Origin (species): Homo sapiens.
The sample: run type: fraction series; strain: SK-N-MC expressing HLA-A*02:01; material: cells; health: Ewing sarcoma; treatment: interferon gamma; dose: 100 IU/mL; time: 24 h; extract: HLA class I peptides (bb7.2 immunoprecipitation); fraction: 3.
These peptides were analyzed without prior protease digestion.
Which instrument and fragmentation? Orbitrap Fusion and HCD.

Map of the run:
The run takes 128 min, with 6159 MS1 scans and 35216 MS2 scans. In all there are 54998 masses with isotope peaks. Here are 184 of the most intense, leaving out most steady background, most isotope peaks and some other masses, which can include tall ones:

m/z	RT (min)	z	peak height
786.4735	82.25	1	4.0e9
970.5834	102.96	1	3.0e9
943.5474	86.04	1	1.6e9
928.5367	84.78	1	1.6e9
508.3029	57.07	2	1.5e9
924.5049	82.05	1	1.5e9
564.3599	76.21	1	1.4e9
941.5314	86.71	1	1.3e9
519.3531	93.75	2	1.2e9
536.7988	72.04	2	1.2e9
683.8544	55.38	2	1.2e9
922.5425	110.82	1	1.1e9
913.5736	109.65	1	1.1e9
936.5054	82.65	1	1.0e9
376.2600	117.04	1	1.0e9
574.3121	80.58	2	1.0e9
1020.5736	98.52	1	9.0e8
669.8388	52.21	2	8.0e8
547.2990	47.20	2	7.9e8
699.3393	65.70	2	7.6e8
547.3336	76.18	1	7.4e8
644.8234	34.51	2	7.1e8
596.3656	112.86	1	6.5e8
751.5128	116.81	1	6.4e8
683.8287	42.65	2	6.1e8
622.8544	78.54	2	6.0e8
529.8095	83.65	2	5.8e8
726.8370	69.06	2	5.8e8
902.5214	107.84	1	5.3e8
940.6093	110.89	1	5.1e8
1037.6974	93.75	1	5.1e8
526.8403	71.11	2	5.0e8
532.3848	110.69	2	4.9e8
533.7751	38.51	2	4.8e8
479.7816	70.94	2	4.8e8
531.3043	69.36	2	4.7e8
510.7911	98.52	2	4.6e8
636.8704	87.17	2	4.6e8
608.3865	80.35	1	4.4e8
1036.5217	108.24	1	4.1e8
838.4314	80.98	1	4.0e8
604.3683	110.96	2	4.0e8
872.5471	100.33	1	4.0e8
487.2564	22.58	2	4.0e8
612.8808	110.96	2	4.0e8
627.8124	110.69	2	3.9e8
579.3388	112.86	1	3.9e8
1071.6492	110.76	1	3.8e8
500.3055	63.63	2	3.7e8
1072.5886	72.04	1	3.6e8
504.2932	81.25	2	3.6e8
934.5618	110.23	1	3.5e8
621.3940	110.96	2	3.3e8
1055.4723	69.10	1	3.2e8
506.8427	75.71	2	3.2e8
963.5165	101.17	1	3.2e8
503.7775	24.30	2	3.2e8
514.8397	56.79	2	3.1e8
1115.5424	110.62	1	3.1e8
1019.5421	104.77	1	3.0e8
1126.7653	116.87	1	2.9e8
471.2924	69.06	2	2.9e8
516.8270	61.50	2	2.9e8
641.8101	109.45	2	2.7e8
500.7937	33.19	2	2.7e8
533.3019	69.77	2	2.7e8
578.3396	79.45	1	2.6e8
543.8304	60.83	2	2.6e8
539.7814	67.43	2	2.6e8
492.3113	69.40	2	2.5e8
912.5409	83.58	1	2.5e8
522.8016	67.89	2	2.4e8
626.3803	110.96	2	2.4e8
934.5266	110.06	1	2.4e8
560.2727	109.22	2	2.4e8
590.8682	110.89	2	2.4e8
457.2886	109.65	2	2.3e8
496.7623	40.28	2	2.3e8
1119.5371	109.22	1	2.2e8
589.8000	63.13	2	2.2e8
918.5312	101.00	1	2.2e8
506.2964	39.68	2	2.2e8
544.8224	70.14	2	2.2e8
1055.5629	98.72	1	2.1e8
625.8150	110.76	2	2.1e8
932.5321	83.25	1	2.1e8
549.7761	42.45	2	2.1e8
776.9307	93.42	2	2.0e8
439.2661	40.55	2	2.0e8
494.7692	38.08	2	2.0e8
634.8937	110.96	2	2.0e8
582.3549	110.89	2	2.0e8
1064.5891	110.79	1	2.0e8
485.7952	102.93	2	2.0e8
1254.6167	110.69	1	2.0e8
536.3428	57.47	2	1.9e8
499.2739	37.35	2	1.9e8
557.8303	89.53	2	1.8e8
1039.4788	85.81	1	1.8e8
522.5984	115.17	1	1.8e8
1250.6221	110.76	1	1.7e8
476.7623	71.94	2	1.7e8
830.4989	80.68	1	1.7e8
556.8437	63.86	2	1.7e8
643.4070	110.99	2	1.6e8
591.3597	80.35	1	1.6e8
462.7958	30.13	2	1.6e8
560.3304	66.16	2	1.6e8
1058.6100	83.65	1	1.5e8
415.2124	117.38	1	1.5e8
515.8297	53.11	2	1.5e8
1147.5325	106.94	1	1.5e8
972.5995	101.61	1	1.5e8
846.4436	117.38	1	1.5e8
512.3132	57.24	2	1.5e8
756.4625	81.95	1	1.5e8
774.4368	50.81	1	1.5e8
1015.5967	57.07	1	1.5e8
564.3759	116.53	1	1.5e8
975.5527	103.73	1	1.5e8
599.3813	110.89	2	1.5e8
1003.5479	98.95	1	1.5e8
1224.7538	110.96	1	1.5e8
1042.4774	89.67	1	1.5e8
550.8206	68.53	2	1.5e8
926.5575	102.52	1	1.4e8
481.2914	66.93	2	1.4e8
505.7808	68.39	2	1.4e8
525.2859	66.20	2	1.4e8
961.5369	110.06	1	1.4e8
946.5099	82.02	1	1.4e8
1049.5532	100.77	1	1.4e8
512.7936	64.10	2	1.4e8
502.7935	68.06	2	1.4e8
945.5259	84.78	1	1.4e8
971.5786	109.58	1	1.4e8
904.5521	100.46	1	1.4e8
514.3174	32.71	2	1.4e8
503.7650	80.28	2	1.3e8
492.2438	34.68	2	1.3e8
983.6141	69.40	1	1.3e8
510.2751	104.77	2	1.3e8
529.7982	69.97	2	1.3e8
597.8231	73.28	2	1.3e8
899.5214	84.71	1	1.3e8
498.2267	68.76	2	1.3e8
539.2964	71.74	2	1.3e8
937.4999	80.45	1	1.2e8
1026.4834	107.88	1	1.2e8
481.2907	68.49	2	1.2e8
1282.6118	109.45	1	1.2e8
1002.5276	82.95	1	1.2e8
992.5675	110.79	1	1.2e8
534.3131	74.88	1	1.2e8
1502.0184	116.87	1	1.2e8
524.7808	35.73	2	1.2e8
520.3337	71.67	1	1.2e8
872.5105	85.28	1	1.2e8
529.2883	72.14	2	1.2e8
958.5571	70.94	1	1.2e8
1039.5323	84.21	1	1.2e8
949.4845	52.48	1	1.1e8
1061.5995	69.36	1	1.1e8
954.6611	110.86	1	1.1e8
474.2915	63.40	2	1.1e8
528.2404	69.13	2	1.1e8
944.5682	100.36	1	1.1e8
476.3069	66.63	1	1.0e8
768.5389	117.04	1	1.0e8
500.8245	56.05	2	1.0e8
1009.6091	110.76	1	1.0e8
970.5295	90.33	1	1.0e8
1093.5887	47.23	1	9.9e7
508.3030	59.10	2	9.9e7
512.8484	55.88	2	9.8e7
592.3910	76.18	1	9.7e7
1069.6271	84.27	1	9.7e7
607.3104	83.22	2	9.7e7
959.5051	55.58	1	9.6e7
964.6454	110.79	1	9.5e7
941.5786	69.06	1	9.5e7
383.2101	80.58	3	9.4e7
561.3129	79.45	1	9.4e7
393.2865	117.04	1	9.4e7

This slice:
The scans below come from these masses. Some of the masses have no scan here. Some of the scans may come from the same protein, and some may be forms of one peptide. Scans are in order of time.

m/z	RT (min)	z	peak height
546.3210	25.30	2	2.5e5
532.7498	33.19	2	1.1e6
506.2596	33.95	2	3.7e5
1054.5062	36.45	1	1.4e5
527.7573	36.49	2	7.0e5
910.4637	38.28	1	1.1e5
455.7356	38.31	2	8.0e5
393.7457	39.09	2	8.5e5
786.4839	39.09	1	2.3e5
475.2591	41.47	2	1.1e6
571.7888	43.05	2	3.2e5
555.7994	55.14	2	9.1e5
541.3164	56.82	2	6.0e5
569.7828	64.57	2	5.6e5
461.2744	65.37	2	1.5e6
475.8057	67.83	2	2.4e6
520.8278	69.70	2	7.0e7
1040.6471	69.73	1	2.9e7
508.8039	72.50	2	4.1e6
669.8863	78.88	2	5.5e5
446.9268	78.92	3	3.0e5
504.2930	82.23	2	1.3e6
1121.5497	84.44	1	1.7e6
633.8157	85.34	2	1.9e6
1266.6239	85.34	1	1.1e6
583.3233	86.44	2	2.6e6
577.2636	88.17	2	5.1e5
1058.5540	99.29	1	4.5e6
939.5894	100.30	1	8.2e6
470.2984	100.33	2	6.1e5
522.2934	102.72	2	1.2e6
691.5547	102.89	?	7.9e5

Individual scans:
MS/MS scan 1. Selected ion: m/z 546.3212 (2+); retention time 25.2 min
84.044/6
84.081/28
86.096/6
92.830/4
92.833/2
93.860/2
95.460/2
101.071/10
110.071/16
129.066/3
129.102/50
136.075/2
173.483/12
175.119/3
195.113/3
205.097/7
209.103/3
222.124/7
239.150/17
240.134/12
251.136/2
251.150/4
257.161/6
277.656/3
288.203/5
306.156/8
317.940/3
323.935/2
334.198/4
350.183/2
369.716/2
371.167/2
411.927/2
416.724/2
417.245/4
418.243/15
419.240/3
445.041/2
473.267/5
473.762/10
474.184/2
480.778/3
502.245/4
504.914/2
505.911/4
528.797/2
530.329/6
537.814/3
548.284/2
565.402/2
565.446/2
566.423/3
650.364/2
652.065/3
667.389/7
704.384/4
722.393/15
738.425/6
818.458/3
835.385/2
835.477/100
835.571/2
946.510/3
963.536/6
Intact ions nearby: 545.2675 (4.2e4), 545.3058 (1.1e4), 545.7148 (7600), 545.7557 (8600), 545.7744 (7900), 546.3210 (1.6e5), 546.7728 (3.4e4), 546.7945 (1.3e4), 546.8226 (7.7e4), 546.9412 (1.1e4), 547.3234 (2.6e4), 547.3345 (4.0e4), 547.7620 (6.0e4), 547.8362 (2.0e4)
Peptide matches: {"KQPAHLERL": "99%"}
Assigned peaks: 84.044 is immonium E-18 | 84.081 is immonium K-17 | 86.096 is immonium L/I | 101.071 is immonium Q | 110.071 is immonium H | 209.103 is internal-AH | 239.150 is b2-18 | 240.134 is b2-17 | 251.150 is internal-HL | 257.161 is b2 | 288.203 is y2 | 306.156 is internal-PAH | 334.198 is y5^2+ | 369.716 is y6^2+ | 417.245 is y3 | 418.243 is y7^2+ | 419.240 is internal-PAHL | 473.267 is y8-18^2+ | 473.762 is y8-17^2+ | 530.329 is y4 | 548.284 is internal-PAHLE | 650.364 is y5-17 | 667.389 is y5 | 704.384 is internal-PAHLER | 738.425 is y6 | 818.458 is y7-17 | 835.477 is y7 | 946.510 is y8-17 | 963.536 is y8

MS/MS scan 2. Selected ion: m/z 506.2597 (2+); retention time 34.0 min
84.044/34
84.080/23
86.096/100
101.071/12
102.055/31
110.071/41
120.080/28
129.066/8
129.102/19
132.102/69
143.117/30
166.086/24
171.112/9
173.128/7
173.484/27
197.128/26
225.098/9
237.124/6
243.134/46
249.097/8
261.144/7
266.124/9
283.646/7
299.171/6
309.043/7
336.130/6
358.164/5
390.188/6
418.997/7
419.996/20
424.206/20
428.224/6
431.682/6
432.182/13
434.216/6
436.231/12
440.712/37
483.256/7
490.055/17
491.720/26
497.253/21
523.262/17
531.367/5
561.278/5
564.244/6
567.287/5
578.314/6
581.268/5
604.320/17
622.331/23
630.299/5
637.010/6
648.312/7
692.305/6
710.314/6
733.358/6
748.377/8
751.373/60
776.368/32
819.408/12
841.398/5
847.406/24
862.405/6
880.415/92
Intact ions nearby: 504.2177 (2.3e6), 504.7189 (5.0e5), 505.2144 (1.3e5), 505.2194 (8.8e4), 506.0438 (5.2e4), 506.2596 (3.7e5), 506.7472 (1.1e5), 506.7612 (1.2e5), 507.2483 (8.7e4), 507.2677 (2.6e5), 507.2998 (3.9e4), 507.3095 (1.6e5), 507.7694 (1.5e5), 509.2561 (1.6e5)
Peptide matches: {"AVQHSVEEI": "99%"}
Assigned peaks: 84.044 is immonium E-18 | 86.096 is immonium L/I | 101.071 is immonium Q | 102.055 is immonium E | 110.071 is immonium H | 132.102 is y1 | 143.117 is a2 | 171.112 is b2 | 225.098 is internal-HS | 243.134 is y2-18 | 261.144 is y2 | 266.124 is internal-QH | 299.171 is b3 | 358.164 is internal-VEE | 390.188 is y3 | 436.231 is b4 | 440.712 is b8^2+ | 497.253 is precursor-18^2+ | 523.262 is b5 | 604.320 is b6-18 | 622.331 is b6 | 733.358 is b7-18 | 751.373 is b7 | 841.398 is y7 | 862.405 is b8-18 | 880.415 is b8

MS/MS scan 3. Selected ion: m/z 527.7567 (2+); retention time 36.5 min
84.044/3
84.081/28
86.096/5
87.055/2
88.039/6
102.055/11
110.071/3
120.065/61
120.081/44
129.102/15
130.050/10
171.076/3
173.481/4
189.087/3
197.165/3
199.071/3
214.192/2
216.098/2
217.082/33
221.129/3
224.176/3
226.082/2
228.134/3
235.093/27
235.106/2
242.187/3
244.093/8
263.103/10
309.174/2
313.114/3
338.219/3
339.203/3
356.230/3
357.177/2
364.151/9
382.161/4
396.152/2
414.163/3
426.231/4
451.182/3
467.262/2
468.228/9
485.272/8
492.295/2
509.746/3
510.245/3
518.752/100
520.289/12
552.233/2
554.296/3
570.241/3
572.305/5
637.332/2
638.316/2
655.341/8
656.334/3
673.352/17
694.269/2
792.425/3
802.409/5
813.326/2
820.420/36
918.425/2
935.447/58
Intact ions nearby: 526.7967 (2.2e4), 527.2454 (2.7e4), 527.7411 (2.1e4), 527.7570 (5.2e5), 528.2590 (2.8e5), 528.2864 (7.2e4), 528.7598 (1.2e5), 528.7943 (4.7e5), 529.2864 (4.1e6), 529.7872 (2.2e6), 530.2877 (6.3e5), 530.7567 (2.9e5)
Peptide matches: {"KLNESTFDT": "99%"}
Assigned peaks: 84.044 is immonium E-18 | 84.081 is immonium K-17 | 86.096 is immonium L/I | 87.055 is immonium N | 88.039 is immonium D | 102.055 is y1-18 | 120.065 is y1 | 120.081 is immonium F | 171.076 is internal-ST-18 | 189.087 is internal-ST | 214.192 is a2 | 216.098 is internal-NE-28 | 217.082 is y2-18 | 224.176 is b2-18 | 226.082 is internal-NE-18 | 228.134 is internal-LN | 235.093 is y2 | 235.106 is internal-FD-28 | 242.187 is b2 | 244.093 is internal-NE | 263.103 is internal-FD | 338.219 is b3-18 | 339.203 is b3-17 | 356.230 is b3 | 357.177 is internal-LNE | 364.151 is y3-18 | 382.161 is y3 | 451.182 is internal-STFD | 467.262 is b4-18 | 468.228 is b8^2+ | 485.272 is b4 | 518.752 is precursor-18^2+ | 552.233 is y5-18 | 554.296 is b5-18 | 570.241 is y5 | 572.305 is b5 | 655.341 is b6-18 | 673.352 is b6 | 792.425 is a7 | 802.409 is b7-18 | 813.326 is y7 | 820.420 is b7 | 918.425 is b8-17 | 935.447 is b8

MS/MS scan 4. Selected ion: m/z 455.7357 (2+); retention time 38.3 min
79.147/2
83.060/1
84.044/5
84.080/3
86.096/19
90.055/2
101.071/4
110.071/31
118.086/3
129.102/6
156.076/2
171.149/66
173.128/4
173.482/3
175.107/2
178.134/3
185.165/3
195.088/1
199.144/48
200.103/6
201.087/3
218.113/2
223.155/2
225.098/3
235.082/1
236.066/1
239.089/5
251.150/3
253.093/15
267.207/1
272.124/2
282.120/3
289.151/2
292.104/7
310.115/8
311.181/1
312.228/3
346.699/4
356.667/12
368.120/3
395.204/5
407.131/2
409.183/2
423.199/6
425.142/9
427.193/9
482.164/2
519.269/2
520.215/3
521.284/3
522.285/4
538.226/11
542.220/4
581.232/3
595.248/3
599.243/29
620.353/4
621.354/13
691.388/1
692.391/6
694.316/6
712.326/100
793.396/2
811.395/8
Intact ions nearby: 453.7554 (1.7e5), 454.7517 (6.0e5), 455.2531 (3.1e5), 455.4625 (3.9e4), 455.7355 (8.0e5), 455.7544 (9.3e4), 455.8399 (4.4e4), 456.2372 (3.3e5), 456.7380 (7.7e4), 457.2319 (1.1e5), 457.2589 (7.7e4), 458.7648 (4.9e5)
Peptide matches: {"VVIGDHDGV": "99%"}
Assigned peaks: 86.096 is immonium L/I | 110.071 is immonium H | 118.086 is y1 | 171.149 is a2 | 175.107 is y2 | 199.144 is b2 | 225.098 is internal-DH-28 | 253.093 is internal-DH | 272.124 is y3-18 | 310.115 is internal-GDH | 312.228 is b3 | 356.667 is y7^2+ | 368.120 is internal-DHD | 409.183 is y4-18 | 423.199 is internal-IGDH | 425.142 is internal-GDHD | 427.193 is y4 | 542.220 is y5 | 581.232 is y6-18 | 599.243 is y6 | 694.316 is y7-18 | 712.326 is y7 | 811.395 is y8
Apparently also in the isolation window: HLNVGVAQA (2+), giving 90.055 is y1 | 218.113 is y2 | 251.150 is b2 | 289.151 is y3 | 521.284 is b5 | 620.353 is b6 | 691.388 is b7

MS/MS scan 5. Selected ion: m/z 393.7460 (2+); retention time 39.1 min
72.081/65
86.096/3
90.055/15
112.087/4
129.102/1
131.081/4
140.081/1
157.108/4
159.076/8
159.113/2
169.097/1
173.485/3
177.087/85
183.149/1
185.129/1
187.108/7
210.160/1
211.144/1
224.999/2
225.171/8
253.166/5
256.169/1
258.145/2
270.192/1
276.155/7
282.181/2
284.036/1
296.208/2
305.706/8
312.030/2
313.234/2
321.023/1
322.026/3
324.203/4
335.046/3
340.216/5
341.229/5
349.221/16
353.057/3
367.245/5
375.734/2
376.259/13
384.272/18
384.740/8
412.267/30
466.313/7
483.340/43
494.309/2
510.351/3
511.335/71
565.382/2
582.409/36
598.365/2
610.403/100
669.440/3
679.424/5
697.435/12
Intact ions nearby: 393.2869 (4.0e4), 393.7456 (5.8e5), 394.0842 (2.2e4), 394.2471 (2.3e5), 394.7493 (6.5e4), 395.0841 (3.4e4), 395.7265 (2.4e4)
Peptide matches: {"RLAAVVSA": "99%"}
Assigned peaks: 72.081 is immonium V | 86.096 is immonium L/I | 90.055 is y1 | 112.087 is immonium R-17 | 159.076 is y2-18 | 159.113 is internal-VS-28 | 169.097 is internal-VS-18 | 177.087 is y2 | 185.129 is internal-LA | 187.108 is internal-VS | 253.166 is b2-17 | 256.169 is b5^2+ | 258.145 is y3-18 | 270.192 is b2 | 276.155 is y3 | 305.706 is b6^2+ | 313.234 is a3 | 324.203 is b3-17 | 340.216 is b7-18^2+ | 341.229 is b3 | 349.221 is b7^2+ | 384.272 is a4 | 384.740 is precursor-18^2+ | 412.267 is b4 | 483.340 is a5 | 494.309 is b5-17 | 511.335 is b5 | 582.409 is a6 | 610.403 is b6 | 669.440 is a7 | 679.424 is b7-18 | 697.435 is b7

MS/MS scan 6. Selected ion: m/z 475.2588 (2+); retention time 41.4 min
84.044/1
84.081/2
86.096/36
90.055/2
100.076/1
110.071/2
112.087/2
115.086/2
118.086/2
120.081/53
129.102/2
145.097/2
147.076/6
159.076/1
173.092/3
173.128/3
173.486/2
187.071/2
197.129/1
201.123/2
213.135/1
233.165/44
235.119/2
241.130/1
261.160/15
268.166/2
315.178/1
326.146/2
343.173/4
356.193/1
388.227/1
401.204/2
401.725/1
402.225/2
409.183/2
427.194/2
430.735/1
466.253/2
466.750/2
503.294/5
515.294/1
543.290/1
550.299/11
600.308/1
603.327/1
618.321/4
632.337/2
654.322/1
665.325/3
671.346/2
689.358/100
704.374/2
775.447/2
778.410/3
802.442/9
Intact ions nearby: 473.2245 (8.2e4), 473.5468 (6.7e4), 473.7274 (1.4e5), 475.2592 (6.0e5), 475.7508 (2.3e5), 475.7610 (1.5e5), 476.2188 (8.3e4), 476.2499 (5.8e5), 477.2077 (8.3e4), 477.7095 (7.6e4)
Peptide matches: {"FIGERTVGA": "99%"}
Assigned peaks: 84.044 is immonium E-18 | 86.096 is immonium L/I | 90.055 is y1 | 112.087 is immonium R-17 | 120.081 is immonium F | 147.076 is y2 | 159.076 is internal-GE-28 | 173.128 is internal-TV-28 | 187.071 is internal-GE | 201.123 is internal-TV | 233.165 is a2 | 261.160 is b2 | 343.173 is internal-GER | 401.725 is y8^2+ | 402.225 is b7^2+ | 430.735 is b8^2+ | 466.253 is precursor-18^2+ | 466.750 is precursor-17^2+ | 503.294 is y5 | 603.327 is b5 | 632.337 is y6 | 671.346 is y7-18 | 689.358 is y7 | 704.374 is b6 | 802.442 is y8
Apparently also in the isolation window: ATLDPPHTV (2+), giving 118.086 is y1 | 173.092 is b2 | 356.193 is y3 | 401.204 is b4 | 550.299 is y5 | 665.325 is y6 | 778.410 is y7

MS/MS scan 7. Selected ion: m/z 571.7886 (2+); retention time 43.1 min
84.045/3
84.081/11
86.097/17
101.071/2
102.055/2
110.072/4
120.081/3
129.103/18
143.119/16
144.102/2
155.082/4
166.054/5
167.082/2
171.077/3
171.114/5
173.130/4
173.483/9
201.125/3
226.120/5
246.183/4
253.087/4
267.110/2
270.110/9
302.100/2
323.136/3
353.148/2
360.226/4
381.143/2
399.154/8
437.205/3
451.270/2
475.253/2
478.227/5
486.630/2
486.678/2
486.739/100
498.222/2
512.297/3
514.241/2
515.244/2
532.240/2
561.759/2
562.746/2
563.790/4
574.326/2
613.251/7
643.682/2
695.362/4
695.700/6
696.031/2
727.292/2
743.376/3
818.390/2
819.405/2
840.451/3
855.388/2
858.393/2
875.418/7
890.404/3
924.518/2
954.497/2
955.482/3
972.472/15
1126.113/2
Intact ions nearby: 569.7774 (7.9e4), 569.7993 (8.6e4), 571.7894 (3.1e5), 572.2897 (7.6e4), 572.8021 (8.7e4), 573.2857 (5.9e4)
Peptide matches: {"GLPGDEVDNKV": "99%"}
Assigned peaks: 84.045 is immonium E-18 | 84.081 is immonium K-17 | 86.097 is immonium L/I | 102.055 is immonium E | 143.119 is a2 | 155.082 is internal-PG | 171.114 is b2 | 246.183 is y2 | 270.110 is internal-PGD | 302.100 is internal-GDE | 360.226 is y3 | 399.154 is internal-PGDE | 475.253 is y4 | 478.227 is y9-17^2+ | 486.739 is y9^2+ | 498.222 is internal-PGDEV | 574.326 is y5 | 613.251 is internal-PGDEVD | 818.390 is y7 | 858.393 is y8-17 | 875.418 is y8 | 972.472 is y9

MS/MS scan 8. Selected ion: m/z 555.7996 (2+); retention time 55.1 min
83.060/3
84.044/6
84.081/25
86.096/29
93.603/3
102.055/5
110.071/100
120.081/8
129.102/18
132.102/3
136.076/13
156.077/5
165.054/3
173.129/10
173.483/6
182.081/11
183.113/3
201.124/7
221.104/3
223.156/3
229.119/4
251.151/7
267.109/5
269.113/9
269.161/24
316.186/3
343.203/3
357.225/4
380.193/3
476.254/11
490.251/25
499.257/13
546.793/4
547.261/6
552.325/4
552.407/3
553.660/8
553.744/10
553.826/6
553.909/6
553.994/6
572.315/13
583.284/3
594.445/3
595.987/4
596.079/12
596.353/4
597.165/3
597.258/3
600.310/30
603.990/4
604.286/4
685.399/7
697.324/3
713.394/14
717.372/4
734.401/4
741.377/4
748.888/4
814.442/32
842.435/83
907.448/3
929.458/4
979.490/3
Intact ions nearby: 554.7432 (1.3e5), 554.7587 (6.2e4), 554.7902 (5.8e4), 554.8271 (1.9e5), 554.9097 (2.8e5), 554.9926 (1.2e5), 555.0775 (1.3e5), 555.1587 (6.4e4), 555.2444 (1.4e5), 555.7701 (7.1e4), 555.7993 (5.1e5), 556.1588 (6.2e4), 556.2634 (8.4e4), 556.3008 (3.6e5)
Peptide matches: {"SLRNELEHL": "99%"}
Assigned peaks: 84.044 is immonium E-18 | 86.096 is immonium L/I | 102.055 is immonium E | 110.071 is immonium H | 132.102 is y1 | 173.129 is a2 | 183.113 is b2-18 | 201.124 is b2 | 251.151 is y2-18 | 267.109 is internal-EH | 269.161 is y2 | 357.225 is b3 | 380.193 is y3-18 | 490.251 is b8^2+ | 546.793 is precursor-18^2+ | 572.315 is a5 | 583.284 is b5-17 | 600.310 is b5 | 685.399 is a6 | 713.394 is b6 | 814.442 is a7 | 842.435 is b7 | 979.490 is b8

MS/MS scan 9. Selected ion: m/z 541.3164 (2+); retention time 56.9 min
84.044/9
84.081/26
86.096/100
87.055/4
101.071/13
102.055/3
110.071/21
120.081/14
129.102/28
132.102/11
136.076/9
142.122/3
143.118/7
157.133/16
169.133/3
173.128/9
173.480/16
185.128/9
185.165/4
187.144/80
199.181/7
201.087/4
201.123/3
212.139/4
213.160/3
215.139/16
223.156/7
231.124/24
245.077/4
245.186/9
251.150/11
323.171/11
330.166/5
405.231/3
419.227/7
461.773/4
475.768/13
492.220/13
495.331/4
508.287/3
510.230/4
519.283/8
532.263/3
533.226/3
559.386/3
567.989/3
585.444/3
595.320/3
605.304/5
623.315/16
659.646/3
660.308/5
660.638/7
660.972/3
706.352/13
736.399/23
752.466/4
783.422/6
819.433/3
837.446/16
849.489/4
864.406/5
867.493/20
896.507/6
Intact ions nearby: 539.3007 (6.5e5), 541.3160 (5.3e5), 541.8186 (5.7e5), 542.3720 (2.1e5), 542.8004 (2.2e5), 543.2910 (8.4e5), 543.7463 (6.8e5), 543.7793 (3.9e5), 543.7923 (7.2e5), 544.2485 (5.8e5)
Peptide matches: {"TLDEKHLLL": "99%"}
Assigned peaks: 84.044 is immonium E-18 | 84.081 is immonium K-17 | 86.096 is immonium L/I | 102.055 is immonium E | 110.071 is immonium H | 132.102 is y1 | 187.144 is a2 | 215.139 is b2 | 223.156 is internal-HL-28 | 245.077 is internal-DE | 245.186 is y2 | 251.150 is internal-HL | 330.166 is b3 | 419.227 is b7^2+ | 475.768 is b8^2+ | 495.331 is y4 | 508.287 is internal-EKHL | 510.230 is internal-DEKH | 706.352 is b6-18 | 752.466 is y6 | 819.433 is b7-18 | 837.446 is b7 | 849.489 is y7-18 | 867.493 is y7

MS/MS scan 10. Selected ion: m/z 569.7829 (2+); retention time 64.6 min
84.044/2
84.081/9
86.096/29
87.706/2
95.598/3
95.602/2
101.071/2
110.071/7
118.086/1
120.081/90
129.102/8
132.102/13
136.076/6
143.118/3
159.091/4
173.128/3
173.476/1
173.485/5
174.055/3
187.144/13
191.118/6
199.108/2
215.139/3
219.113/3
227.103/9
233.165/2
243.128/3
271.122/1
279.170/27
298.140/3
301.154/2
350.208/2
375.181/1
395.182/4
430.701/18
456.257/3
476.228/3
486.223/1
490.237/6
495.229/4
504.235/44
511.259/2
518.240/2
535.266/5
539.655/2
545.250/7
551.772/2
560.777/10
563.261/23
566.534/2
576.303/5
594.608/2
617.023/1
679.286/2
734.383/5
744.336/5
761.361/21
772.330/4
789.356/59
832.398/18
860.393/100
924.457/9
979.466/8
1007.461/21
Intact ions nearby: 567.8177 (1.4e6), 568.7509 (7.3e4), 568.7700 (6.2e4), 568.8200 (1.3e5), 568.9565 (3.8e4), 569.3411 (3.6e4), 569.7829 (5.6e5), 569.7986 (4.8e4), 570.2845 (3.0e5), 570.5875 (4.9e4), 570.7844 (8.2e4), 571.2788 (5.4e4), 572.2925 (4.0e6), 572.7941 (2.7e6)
Peptide matches: {"RMSTSPEAFL": "99%"}
Assigned peaks: 84.044 is immonium E-18 | 86.096 is immonium L/I | 120.081 is immonium F | 132.102 is y1 | 191.118 is internal-AF-28 | 199.108 is internal-PE-28 | 219.113 is internal-AF | 227.103 is internal-PE | 271.122 is b2-17 | 279.170 is y2 | 298.140 is internal-PEA | 350.208 is y3 | 375.181 is b3 | 395.182 is b7^2+ | 430.701 is b8^2+ | 476.228 is b4 | 495.229 is b9-18^2+ | 504.235 is b9^2+ | 535.266 is a5 | 545.250 is b5-18 | 560.777 is precursor-18^2+ | 563.261 is b5 | 576.303 is y5 | 761.361 is a7 | 772.330 is b7-17 | 789.356 is b7 | 832.398 is a8 | 860.393 is b8 | 979.466 is a9 | 1007.461 is b9

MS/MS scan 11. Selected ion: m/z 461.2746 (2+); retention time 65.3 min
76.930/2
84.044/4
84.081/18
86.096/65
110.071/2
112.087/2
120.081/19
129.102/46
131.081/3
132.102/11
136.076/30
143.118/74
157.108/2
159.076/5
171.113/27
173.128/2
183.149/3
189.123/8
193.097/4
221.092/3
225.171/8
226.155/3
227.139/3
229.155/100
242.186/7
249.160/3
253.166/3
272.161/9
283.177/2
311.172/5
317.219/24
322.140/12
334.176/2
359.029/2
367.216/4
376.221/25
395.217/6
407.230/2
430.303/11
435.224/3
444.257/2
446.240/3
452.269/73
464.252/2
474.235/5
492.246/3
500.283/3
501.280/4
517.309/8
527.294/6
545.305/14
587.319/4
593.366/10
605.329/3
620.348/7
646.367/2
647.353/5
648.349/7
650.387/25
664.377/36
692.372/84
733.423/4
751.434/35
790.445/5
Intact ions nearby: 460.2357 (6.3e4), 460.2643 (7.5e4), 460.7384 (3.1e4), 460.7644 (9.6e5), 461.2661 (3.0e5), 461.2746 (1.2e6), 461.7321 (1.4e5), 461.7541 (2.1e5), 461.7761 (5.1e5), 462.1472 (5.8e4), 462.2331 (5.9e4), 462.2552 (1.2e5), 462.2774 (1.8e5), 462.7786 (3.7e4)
Peptide matches: {"GLTGYIKGI": "99%"}
Assigned peaks: 84.081 is immonium K-17 | 86.096 is immonium L/I | 131.081 is internal-TG-28 | 132.102 is y1 | 136.076 is immonium Y | 143.118 is a2 | 159.076 is internal-TG | 171.113 is b2 | 189.123 is y2 | 193.097 is internal-GY-28 | 221.092 is internal-GY | 242.186 is internal-IK | 272.161 is b3 | 311.172 is b4-18 | 317.219 is y3 | 322.140 is internal-TGY | 334.176 is internal-GYI | 367.216 is b7^2+ | 376.221 is y7^2+ | 430.303 is y4 | 435.224 is internal-LTGY | 452.269 is precursor-18^2+ | 464.252 is a5 | 474.235 is b5-18 | 492.246 is b5 | 587.319 is b6-18 | 593.366 is y5 | 605.329 is b6 | 650.387 is y6 | 733.423 is b7 | 751.434 is y7 | 790.445 is b8

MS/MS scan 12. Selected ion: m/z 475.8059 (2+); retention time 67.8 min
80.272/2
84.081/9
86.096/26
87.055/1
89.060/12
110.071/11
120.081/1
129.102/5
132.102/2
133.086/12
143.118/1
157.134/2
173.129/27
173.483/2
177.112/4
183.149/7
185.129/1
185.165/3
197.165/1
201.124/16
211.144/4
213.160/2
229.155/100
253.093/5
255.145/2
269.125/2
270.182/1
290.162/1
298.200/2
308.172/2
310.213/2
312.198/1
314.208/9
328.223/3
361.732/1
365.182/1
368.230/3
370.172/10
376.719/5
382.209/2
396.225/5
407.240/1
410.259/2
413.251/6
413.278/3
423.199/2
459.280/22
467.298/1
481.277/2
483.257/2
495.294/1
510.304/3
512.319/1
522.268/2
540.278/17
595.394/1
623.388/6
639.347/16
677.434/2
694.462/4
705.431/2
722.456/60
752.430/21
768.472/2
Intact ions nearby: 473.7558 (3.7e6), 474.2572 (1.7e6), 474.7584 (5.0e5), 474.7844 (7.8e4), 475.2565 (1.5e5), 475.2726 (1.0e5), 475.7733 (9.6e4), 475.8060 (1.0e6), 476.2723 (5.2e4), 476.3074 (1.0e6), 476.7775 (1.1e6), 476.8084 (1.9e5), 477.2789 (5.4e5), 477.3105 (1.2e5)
Peptide matches: {"KLGNPIVPL": "99%"}
Assigned peaks: 84.081 is immonium K-17 | 86.096 is immonium L/I | 87.055 is immonium N | 132.102 is y1 | 185.165 is internal-IV-28 | 211.144 is y2-18 | 213.160 is internal-IV | 229.155 is y2 | 269.125 is internal-GNP | 310.213 is y3-18 | 312.198 is b6^2+ | 328.223 is y3 | 361.732 is b7^2+ | 382.209 is internal-LGNP | 396.225 is b4-17 | 410.259 is b8^2+ | 413.251 is b4 | 510.304 is b5 | 595.394 is a6 | 623.388 is b6 | 694.462 is a7 | 705.431 is b7-17 | 722.456 is b7
Apparently also in the isolation window: SLLVGIHDV (2+), giving 201.124 is b2 | 314.208 is b3 | 370.172 is y3 | 413.278 is b4 | 483.257 is y4 | 540.278 is y5 | 639.347 is y6 | 752.430 is y7

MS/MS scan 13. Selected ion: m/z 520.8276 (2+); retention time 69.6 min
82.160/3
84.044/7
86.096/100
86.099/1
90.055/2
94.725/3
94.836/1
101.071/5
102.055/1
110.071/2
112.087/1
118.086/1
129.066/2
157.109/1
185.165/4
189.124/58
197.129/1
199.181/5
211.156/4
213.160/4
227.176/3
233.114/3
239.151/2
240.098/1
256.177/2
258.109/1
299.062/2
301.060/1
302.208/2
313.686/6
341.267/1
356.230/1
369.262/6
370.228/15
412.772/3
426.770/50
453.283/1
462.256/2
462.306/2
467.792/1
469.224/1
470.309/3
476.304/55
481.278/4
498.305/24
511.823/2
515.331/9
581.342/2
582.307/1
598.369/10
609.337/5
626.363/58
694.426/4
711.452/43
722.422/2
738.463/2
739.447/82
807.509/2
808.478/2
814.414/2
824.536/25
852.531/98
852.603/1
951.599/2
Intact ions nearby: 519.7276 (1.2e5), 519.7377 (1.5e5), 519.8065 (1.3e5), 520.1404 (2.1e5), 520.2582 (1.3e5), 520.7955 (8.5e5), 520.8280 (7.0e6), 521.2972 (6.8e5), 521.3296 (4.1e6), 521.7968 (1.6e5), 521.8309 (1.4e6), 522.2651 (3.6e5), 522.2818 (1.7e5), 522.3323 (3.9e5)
Peptide matches: {"RVLEQLIVA": "99%"}
Assigned peaks: 84.044 is immonium E-18 | 86.096 is immonium L/I | 90.055 is y1 | 101.071 is immonium Q | 102.055 is immonium E | 112.087 is immonium R-17 | 185.165 is internal-VL-28 | 189.124 is y2 | 199.181 is internal-LI-28 | 213.160 is internal-VL | 227.176 is internal-LI | 239.151 is b2-17 | 240.098 is internal-EQ-18 | 256.177 is b2 | 258.109 is internal-EQ | 302.208 is y3 | 313.686 is b5^2+ | 341.267 is a3 | 369.262 is b3 | 370.228 is b6^2+ | 426.770 is b7^2+ | 467.792 is b8-17^2+ | 470.309 is a4 | 476.304 is b8^2+ | 481.278 is b4-17 | 498.305 is b4 | 511.823 is precursor-18^2+ | 598.369 is a5 | 609.337 is b5-17 | 626.363 is b5 | 711.452 is a6 | 722.422 is b6-17 | 739.447 is b6 | 824.536 is a7 | 852.531 is b7 | 951.599 is b8

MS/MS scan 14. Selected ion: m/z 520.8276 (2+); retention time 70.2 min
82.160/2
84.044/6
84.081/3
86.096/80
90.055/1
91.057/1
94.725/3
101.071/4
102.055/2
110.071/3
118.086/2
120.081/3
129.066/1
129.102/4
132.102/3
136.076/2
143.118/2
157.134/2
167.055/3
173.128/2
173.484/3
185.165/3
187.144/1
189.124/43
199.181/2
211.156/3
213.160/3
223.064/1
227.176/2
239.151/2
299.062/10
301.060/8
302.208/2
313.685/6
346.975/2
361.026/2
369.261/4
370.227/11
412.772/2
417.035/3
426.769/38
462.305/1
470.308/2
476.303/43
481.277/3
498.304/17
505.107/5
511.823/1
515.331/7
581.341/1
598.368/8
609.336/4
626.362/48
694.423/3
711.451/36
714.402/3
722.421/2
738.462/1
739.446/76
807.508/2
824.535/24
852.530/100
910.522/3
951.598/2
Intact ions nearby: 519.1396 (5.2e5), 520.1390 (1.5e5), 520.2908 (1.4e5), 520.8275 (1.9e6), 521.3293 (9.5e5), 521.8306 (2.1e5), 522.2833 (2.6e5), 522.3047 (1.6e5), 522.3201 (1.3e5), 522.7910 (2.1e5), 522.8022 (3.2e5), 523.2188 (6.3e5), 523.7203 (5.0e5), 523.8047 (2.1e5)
The same precursor as scan 13. Recurring here: that scan's b6^2+, b7, b7^2+, b8, b8^2+, y1, y2 and y3.
Peptide matches: {"RVLEQLIVA": "99%"}
Assigned peaks: 84.044 is immonium E-18 | 86.096 is immonium L/I | 90.055 is y1 | 101.071 is immonium Q | 102.055 is immonium E | 185.165 is internal-VL-28 | 189.124 is y2 | 199.181 is internal-LI-28 | 213.160 is internal-VL | 227.176 is internal-LI | 239.151 is b2-17 | 302.208 is y3 | 313.685 is b5^2+ | 369.261 is b3 | 370.227 is b6^2+ | 426.769 is b7^2+ | 470.308 is a4 | 476.303 is b8^2+ | 481.277 is b4-17 | 498.304 is b4 | 511.823 is precursor-18^2+ | 598.368 is a5 | 609.336 is b5-17 | 626.362 is b5 | 711.451 is a6 | 722.421 is b6-17 | 739.446 is b6 | 824.535 is a7 | 852.530 is b7 | 951.598 is b8

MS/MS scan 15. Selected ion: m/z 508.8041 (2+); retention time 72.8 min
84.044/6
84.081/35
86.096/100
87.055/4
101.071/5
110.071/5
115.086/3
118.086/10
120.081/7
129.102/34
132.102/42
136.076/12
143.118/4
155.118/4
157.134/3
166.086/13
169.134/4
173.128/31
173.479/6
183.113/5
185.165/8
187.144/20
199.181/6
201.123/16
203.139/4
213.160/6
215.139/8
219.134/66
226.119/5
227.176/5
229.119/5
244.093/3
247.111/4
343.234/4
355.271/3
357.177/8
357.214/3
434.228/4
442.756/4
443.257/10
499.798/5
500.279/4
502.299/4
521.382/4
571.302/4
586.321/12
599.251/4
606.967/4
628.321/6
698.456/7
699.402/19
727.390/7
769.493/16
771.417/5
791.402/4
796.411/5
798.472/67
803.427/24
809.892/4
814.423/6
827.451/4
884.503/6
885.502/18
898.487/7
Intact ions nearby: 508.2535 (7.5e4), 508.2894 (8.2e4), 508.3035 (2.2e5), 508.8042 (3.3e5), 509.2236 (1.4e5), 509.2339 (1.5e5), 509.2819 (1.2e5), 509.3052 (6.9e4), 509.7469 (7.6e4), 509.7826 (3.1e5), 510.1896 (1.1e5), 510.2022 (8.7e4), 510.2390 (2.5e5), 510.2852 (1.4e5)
Peptide matches: {"KTIQDLVSL": "98%"}
Assigned peaks: 84.044 is immonium Q-17 | 84.081 is immonium K-17 | 86.096 is immonium L/I | 101.071 is immonium Q | 132.102 is y1 | 185.165 is internal-LV-28 | 187.144 is internal-TI-28 | 201.123 is y2-18 | 213.160 is internal-LV | 215.139 is internal-TI | 219.134 is y2 | 229.119 is internal-DL | 244.093 is internal-QD | 343.234 is b3 | 357.177 is internal-IQD | 443.257 is b8^2+ | 499.798 is precursor-18^2+ | 586.321 is b5 | 699.402 is b6 | 798.472 is b7 | 885.502 is b8

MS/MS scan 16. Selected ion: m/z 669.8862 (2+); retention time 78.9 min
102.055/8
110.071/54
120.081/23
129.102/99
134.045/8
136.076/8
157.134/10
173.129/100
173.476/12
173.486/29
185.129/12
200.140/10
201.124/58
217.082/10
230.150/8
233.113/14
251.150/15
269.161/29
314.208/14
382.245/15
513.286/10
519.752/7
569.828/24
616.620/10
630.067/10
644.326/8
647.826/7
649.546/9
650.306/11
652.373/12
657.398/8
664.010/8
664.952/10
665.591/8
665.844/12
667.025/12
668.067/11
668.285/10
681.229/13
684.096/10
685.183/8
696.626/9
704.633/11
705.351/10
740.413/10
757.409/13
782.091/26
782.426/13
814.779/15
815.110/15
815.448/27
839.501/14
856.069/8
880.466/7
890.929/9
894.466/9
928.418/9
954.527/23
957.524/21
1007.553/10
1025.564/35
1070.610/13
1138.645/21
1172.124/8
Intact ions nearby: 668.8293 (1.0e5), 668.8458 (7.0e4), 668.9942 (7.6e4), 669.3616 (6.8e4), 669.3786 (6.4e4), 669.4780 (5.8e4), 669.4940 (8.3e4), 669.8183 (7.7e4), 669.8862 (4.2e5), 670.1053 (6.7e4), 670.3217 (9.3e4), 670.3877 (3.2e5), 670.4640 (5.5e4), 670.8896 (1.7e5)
Peptide matches: {"SLLADTKLDLHL": "99%"}
Assigned peaks: 110.071 is immonium H | 157.134 is internal-LA-28 | 173.129 is a2 | 185.129 is internal-LA | 201.124 is b2 | 217.082 is internal-DT | 230.150 is internal-TK | 251.150 is y2-18 | 269.161 is y2 | 314.208 is b3 | 382.245 is y3 | 513.286 is y9^2+ | 569.828 is y10^2+ | 839.501 is y7 | 954.527 is y8 | 957.524 is b9 | 1007.553 is y9-18 | 1025.564 is y9 | 1070.610 is b10 | 1138.645 is y10

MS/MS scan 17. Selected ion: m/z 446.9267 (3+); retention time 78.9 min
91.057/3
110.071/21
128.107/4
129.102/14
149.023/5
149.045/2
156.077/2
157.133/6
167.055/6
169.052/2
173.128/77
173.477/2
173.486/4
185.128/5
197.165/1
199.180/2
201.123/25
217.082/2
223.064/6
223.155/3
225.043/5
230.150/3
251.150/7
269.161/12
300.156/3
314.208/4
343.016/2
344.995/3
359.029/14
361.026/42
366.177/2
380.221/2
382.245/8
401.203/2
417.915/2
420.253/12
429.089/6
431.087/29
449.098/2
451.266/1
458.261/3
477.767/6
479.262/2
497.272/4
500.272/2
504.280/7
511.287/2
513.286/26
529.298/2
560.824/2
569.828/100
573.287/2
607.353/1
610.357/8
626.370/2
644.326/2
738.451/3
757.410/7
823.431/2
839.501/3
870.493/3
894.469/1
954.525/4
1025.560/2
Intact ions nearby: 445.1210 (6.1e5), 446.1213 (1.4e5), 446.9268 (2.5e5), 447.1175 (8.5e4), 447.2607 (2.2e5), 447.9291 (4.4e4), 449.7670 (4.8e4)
Same neutral mass as scan 16, in a different charge state and at about the same time. The peaks in common include that scan's b3, y2, y3, y7, y8, y9, y9^2+ and y10^2+.
Peptide matches: {"SLLADTKLDLHL": "99%"}
Assigned peaks: 110.071 is immonium H | 157.133 is internal-LA-28 | 173.128 is a2 | 185.128 is internal-LA | 201.123 is b2 | 217.082 is internal-DT | 230.150 is internal-TK | 251.150 is y2-18 | 269.161 is y2 | 300.156 is internal-LAD | 314.208 is b3 | 366.177 is internal-DLH | 380.221 is y10^3+ | 382.245 is y3 | 401.203 is internal-LADT | 417.915 is y11^3+ | 420.253 is y7^2+ | 458.261 is internal-DTKL | 477.767 is y8^2+ | 479.262 is b9^2+ | 497.272 is y4 | 500.272 is b5 | 504.280 is y9-18^2+ | 513.286 is y9^2+ | 560.824 is y10-18^2+ | 569.828 is y10^2+ | 610.357 is y5 | 626.370 is y11^2+ | 738.451 is y6 | 839.501 is y7 | 954.525 is y8 | 1025.560 is y9

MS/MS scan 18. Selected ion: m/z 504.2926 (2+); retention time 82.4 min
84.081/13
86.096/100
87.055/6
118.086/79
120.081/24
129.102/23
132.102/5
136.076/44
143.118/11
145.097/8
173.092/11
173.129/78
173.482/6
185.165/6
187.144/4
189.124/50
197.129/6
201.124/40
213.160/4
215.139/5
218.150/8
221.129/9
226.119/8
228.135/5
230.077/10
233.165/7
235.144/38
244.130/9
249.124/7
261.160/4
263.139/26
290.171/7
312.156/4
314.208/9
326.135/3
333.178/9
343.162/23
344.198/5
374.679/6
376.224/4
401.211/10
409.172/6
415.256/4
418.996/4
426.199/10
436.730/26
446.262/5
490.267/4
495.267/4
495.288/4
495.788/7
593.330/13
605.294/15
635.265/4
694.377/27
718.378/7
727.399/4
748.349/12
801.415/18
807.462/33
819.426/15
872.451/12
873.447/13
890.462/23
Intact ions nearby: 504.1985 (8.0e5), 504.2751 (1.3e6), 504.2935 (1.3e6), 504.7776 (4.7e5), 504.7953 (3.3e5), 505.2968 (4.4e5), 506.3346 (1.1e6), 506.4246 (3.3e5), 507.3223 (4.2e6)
Peptide matches: {"SLLTFIDKA": "99%"}
Assigned peaks: 84.081 is immonium K-17 | 86.096 is immonium L/I | 120.081 is immonium F | 173.129 is a2 | 201.124 is b2 | 218.150 is y2 | 314.208 is b3 | 333.178 is y3 | 415.256 is b4 | 446.262 is y4 | 495.288 is precursor-18^2+ | 593.330 is y5 | 694.377 is y6 | 807.462 is y7
Apparently also in the isolation window: YVINDLTAV (2+), giving 118.086 is y1 | 189.124 is y2 | 263.139 is b2 | 290.171 is y3 | 376.224 is b3 | 490.267 is b4 | 605.294 is b5 | 718.378 is b6 | 819.426 is b7 | 890.462 is b8

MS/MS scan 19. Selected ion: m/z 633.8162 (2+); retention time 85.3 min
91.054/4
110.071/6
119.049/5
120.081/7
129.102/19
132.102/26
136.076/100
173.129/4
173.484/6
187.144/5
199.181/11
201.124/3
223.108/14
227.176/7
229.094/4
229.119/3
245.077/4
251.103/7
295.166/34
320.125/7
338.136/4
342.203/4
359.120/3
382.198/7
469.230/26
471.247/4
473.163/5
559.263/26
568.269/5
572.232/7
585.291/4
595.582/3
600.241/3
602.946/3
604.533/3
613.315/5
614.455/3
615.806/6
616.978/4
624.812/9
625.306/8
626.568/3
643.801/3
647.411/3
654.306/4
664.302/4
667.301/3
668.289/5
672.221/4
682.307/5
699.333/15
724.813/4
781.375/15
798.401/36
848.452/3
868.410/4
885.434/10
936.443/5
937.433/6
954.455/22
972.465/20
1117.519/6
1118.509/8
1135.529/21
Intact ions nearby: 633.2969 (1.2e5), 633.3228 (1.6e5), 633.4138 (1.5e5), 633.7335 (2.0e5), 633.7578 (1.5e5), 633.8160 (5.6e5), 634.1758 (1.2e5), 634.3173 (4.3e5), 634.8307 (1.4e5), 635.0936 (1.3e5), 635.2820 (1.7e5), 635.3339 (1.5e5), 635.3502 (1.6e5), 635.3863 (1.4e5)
Peptide matches: {"LLDENNVSSYL": "99%"}
Assigned peaks: 132.102 is y1 | 136.076 is immonium Y | 199.181 is a2 | 201.124 is internal-LD-28 | 223.108 is internal-SY-28 | 227.176 is b2 | 229.094 is internal-NN | 229.119 is internal-LD | 245.077 is internal-DE | 251.103 is internal-SY | 295.166 is y2 | 320.125 is internal-SSY-18 | 338.136 is internal-SSY | 342.203 is b3 | 359.120 is internal-DEN | 382.198 is y3 | 469.230 is y4 | 471.247 is b4 | 473.163 is internal-DENN | 585.291 is b5 | 624.812 is precursor-18^2+ | 625.306 is precursor-17^2+ | 682.307 is b6-17 | 699.333 is b6 | 781.375 is b7-17 | 798.401 is b7 | 868.410 is b8-17 | 885.434 is b8 | 954.455 is b9-18 | 972.465 is b9 | 1117.519 is b10-18 | 1118.509 is b10-17 | 1135.529 is b10

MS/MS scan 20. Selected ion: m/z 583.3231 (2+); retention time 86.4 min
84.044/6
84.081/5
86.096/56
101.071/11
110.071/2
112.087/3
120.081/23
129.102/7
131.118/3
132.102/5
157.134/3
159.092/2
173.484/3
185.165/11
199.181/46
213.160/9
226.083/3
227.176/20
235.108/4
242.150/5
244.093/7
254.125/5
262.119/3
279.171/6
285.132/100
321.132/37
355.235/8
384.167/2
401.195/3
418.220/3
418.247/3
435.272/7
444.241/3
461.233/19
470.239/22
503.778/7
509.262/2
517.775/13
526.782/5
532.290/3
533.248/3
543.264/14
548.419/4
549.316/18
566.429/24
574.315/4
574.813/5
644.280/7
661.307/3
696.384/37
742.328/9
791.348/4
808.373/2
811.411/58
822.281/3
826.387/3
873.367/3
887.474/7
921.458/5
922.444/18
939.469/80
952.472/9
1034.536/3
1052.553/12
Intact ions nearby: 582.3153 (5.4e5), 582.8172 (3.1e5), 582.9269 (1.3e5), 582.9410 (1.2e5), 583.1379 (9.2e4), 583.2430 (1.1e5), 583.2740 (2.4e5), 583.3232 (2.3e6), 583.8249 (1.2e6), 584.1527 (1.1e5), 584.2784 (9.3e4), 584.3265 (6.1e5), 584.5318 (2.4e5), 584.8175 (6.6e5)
Peptide matches: {"LLQDFNRFL": "99%"}
Assigned peaks: 84.044 is immonium Q-17 | 86.096 is immonium L/I | 101.071 is immonium Q | 112.087 is immonium R-17 | 120.081 is immonium F | 132.102 is y1 | 199.181 is a2 | 227.176 is b2 | 242.150 is internal-LQ | 244.093 is internal-QD | 262.119 is internal-FN | 279.171 is y2 | 355.235 is b3 | 418.220 is internal-FNR | 418.247 is y3-17 | 435.272 is y3 | 444.241 is b7^2+ | 461.233 is y7-18^2+ | 470.239 is y7^2+ | 509.262 is b8-17^2+ | 517.775 is b8^2+ | 526.782 is y8^2+ | 532.290 is y4-17 | 533.248 is internal-DFNR | 549.316 is y4 | 574.315 is precursor-18^2+ | 574.813 is precursor-17^2+ | 696.384 is y5 | 811.411 is y6 | 887.474 is b7 | 921.458 is y7-18 | 922.444 is y7-17 | 939.469 is y7 | 1034.536 is b8 | 1052.553 is y8

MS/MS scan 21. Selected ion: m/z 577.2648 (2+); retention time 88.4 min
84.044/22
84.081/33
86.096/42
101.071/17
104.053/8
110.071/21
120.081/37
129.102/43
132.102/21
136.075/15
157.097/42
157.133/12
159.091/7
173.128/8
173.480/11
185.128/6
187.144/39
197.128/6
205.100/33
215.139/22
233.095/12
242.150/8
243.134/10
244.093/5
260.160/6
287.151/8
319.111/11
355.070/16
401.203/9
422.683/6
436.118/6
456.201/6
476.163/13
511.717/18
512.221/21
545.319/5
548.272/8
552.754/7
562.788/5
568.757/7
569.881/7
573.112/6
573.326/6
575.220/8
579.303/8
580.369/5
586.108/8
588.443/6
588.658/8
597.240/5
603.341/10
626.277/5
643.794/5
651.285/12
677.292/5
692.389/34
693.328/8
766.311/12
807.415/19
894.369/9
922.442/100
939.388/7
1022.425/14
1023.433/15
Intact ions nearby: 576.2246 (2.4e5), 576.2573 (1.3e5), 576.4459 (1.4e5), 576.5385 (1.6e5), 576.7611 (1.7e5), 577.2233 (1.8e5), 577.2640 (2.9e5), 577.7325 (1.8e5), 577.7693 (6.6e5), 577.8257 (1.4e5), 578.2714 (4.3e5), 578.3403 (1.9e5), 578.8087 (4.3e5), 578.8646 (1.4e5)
Peptide matches: {"TLADFCDQQL": "99%"}
Assigned peaks: 84.044 is immonium Q-17 | 86.096 is immonium L/I | 101.071 is immonium Q | 120.081 is immonium F | 132.102 is y1 | 187.144 is a2 | 197.128 is b2-18 | 215.139 is b2 | 242.150 is y2-18 | 243.134 is y2-17 | 260.160 is y2 | 401.203 is b4 | 548.272 is b5 | 651.285 is b6 | 766.311 is b7 | 894.369 is b8 | 939.388 is y8 | 1022.425 is b9
Apparently also in the isolation window: TMDDFRWAL (2+), giving 233.095 is b2 | 545.319 is y4 | 692.389 is y5 | 807.415 is y6 | 922.442 is y7 | 1023.433 is b8

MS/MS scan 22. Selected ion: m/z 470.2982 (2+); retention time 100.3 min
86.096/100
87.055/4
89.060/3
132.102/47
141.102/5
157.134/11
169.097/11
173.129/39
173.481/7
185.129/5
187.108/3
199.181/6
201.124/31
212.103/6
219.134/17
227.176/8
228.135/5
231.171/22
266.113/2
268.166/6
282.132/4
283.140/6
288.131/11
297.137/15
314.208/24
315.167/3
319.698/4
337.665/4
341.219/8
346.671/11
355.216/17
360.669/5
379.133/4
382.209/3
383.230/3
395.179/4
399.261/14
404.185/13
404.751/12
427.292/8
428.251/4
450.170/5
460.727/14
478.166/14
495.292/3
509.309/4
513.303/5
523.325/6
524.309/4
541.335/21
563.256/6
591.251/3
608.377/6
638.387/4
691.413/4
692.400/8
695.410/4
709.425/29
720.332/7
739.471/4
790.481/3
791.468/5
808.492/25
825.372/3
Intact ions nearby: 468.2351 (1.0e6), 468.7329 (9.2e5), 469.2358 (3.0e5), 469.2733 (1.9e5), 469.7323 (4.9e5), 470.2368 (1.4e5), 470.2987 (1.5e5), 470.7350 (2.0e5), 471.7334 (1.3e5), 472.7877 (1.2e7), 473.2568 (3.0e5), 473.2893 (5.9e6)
Peptide matches: {"SLLLNPAVL": "99%"}
Assigned peaks: 86.096 is immonium L/I | 87.055 is immonium N | 132.102 is y1 | 141.102 is internal-PA-28 | 169.097 is internal-PA | 173.129 is a2 | 199.181 is internal-LL-28 | 201.124 is b2 | 212.103 is internal-NP | 227.176 is internal-LL | 228.135 is internal-LN | 231.171 is y2 | 268.166 is internal-PAV | 283.140 is internal-NPA | 314.208 is b3 | 341.219 is internal-LLN | 382.209 is internal-NPAV | 399.261 is y4 | 427.292 is b4 | 513.303 is y5 | 523.325 is b5-18 | 524.309 is b5-17 | 541.335 is b5 | 638.387 is b6 | 691.413 is b7-18 | 692.400 is b7-17 | 709.425 is b7 | 739.471 is y7 | 790.481 is b8-18 | 791.468 is b8-17 | 808.492 is b8

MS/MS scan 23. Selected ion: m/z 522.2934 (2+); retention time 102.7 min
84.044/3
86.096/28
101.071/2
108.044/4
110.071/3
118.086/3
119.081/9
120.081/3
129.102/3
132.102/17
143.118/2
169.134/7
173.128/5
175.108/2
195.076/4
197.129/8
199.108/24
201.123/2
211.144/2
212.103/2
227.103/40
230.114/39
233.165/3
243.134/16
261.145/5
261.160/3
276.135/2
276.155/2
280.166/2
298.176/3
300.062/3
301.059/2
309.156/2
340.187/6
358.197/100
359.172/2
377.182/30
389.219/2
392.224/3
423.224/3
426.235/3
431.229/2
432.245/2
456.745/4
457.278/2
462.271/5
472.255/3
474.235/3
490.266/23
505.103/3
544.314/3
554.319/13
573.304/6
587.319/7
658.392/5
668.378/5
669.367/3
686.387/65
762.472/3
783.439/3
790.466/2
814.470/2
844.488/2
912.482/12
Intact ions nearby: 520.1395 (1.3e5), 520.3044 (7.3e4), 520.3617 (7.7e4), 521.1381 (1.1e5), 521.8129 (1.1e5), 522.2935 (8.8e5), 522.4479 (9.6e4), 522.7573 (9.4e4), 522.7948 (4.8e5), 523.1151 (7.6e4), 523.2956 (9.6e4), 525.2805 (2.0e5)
Peptide matches: {"TQFLPVPEL": "99%"}
Assigned peaks: 84.044 is immonium E-18 | 86.096 is immonium L/I | 101.071 is immonium Q | 120.081 is immonium F | 132.102 is y1 | 169.134 is internal-PV-28 | 197.129 is internal-PV | 199.108 is internal-PE-28 | 211.144 is internal-LP | 212.103 is b2-18 | 227.103 is internal-PE | 230.114 is b2 | 233.165 is internal-FL-28 | 243.134 is y2-18 | 261.145 is y2 | 261.160 is internal-FL | 276.135 is internal-QF | 340.187 is y3-18 | 358.197 is y3 | 359.172 is b3-18 | 377.182 is b3 | 389.219 is internal-QFL | 423.224 is internal-PVPE | 457.278 is internal-FLPV | 462.271 is a4 | 472.255 is b4-18 | 490.266 is b4 | 554.319 is y5 | 587.319 is b5 | 658.392 is a6 | 668.378 is b6-18 | 669.367 is b6-17 | 686.387 is b6 | 783.439 is b7 | 814.470 is y7 | 912.482 is b8

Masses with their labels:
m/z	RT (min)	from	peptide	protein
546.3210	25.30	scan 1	KQPAHLERL	BBS7
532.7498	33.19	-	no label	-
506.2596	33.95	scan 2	AVQHSVEEI	PRKDC
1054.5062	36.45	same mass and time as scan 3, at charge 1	KLNESTFDT	PRKDC
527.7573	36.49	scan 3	KLNESTFDT	PRKDC
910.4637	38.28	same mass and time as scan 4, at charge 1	VVIGDHDGV	BBS7
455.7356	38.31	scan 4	VVIGDHDGV	BBS7
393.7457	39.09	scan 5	RLAAVVSA	PRKDC
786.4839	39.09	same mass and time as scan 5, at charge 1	RLAAVVSA	PRKDC
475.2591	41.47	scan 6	FIGERTVGA	PRKDC
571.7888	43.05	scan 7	GLPGDEVDNKV	PRKDC
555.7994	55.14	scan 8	SLRNELEHL	BBS7
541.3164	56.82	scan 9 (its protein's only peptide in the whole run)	TLDEKHLLL	C19orf44 (rests on one peptide)
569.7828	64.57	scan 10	RMSTSPEAFL	PRKDC
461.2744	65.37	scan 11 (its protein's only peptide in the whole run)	GLTGYIKGI	SRP68 (rests on one peptide)
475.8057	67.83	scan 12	KLGNPIVPL	PRKDC
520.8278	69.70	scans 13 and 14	RVLEQLIVA	PRKDC
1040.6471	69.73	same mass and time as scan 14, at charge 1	RVLEQLIVA	PRKDC
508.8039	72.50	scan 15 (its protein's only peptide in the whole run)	KTIQDLVSL	SEC63 (rests on one peptide)
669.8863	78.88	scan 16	SLLADTKLDLHL	PRKDC
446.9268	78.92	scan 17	SLLADTKLDLHL	PRKDC
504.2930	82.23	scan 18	SLLTFIDKA	PRKDC
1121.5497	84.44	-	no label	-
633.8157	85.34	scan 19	LLDENNVSSYL	PRKDC
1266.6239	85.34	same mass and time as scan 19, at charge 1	LLDENNVSSYL	PRKDC
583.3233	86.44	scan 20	LLQDFNRFL	PRKDC
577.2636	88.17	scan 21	TLADFCDQQL	PRKDC
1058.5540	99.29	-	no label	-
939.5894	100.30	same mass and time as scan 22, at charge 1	SLLLNPAVL	PRKDC
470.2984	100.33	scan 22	SLLLNPAVL	PRKDC
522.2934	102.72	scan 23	TQFLPVPEL	PRKDC
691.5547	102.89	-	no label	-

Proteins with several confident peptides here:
- Scans 1, 4 and 8: 3 peptides of BBSome complex member BBS7 (BBS7, Q8IWZ6). These scans cover residues 35-43, 344-352 and 662-670 of its 715 residues.
- Scans 2, 3, 5, 6, 7, 10, 12, 13, 14, 16, 17, 18, 19, 20, 21, 22 and 23: 15 peptides of DNA-dependent protein kinase catalytic subunit (PRKDC, P78527). These scans cover residues 1270-1278, 1447-1454, 1530-1538, 1677-1688, 1712-1720, 1857-1865, 2132-2140, 2706-2716, 2836-2844, 3060-3068, 3306-3316, 3415-3424, 3513-3521, 3889-3898 and 3950-3958 of its 4128 residues.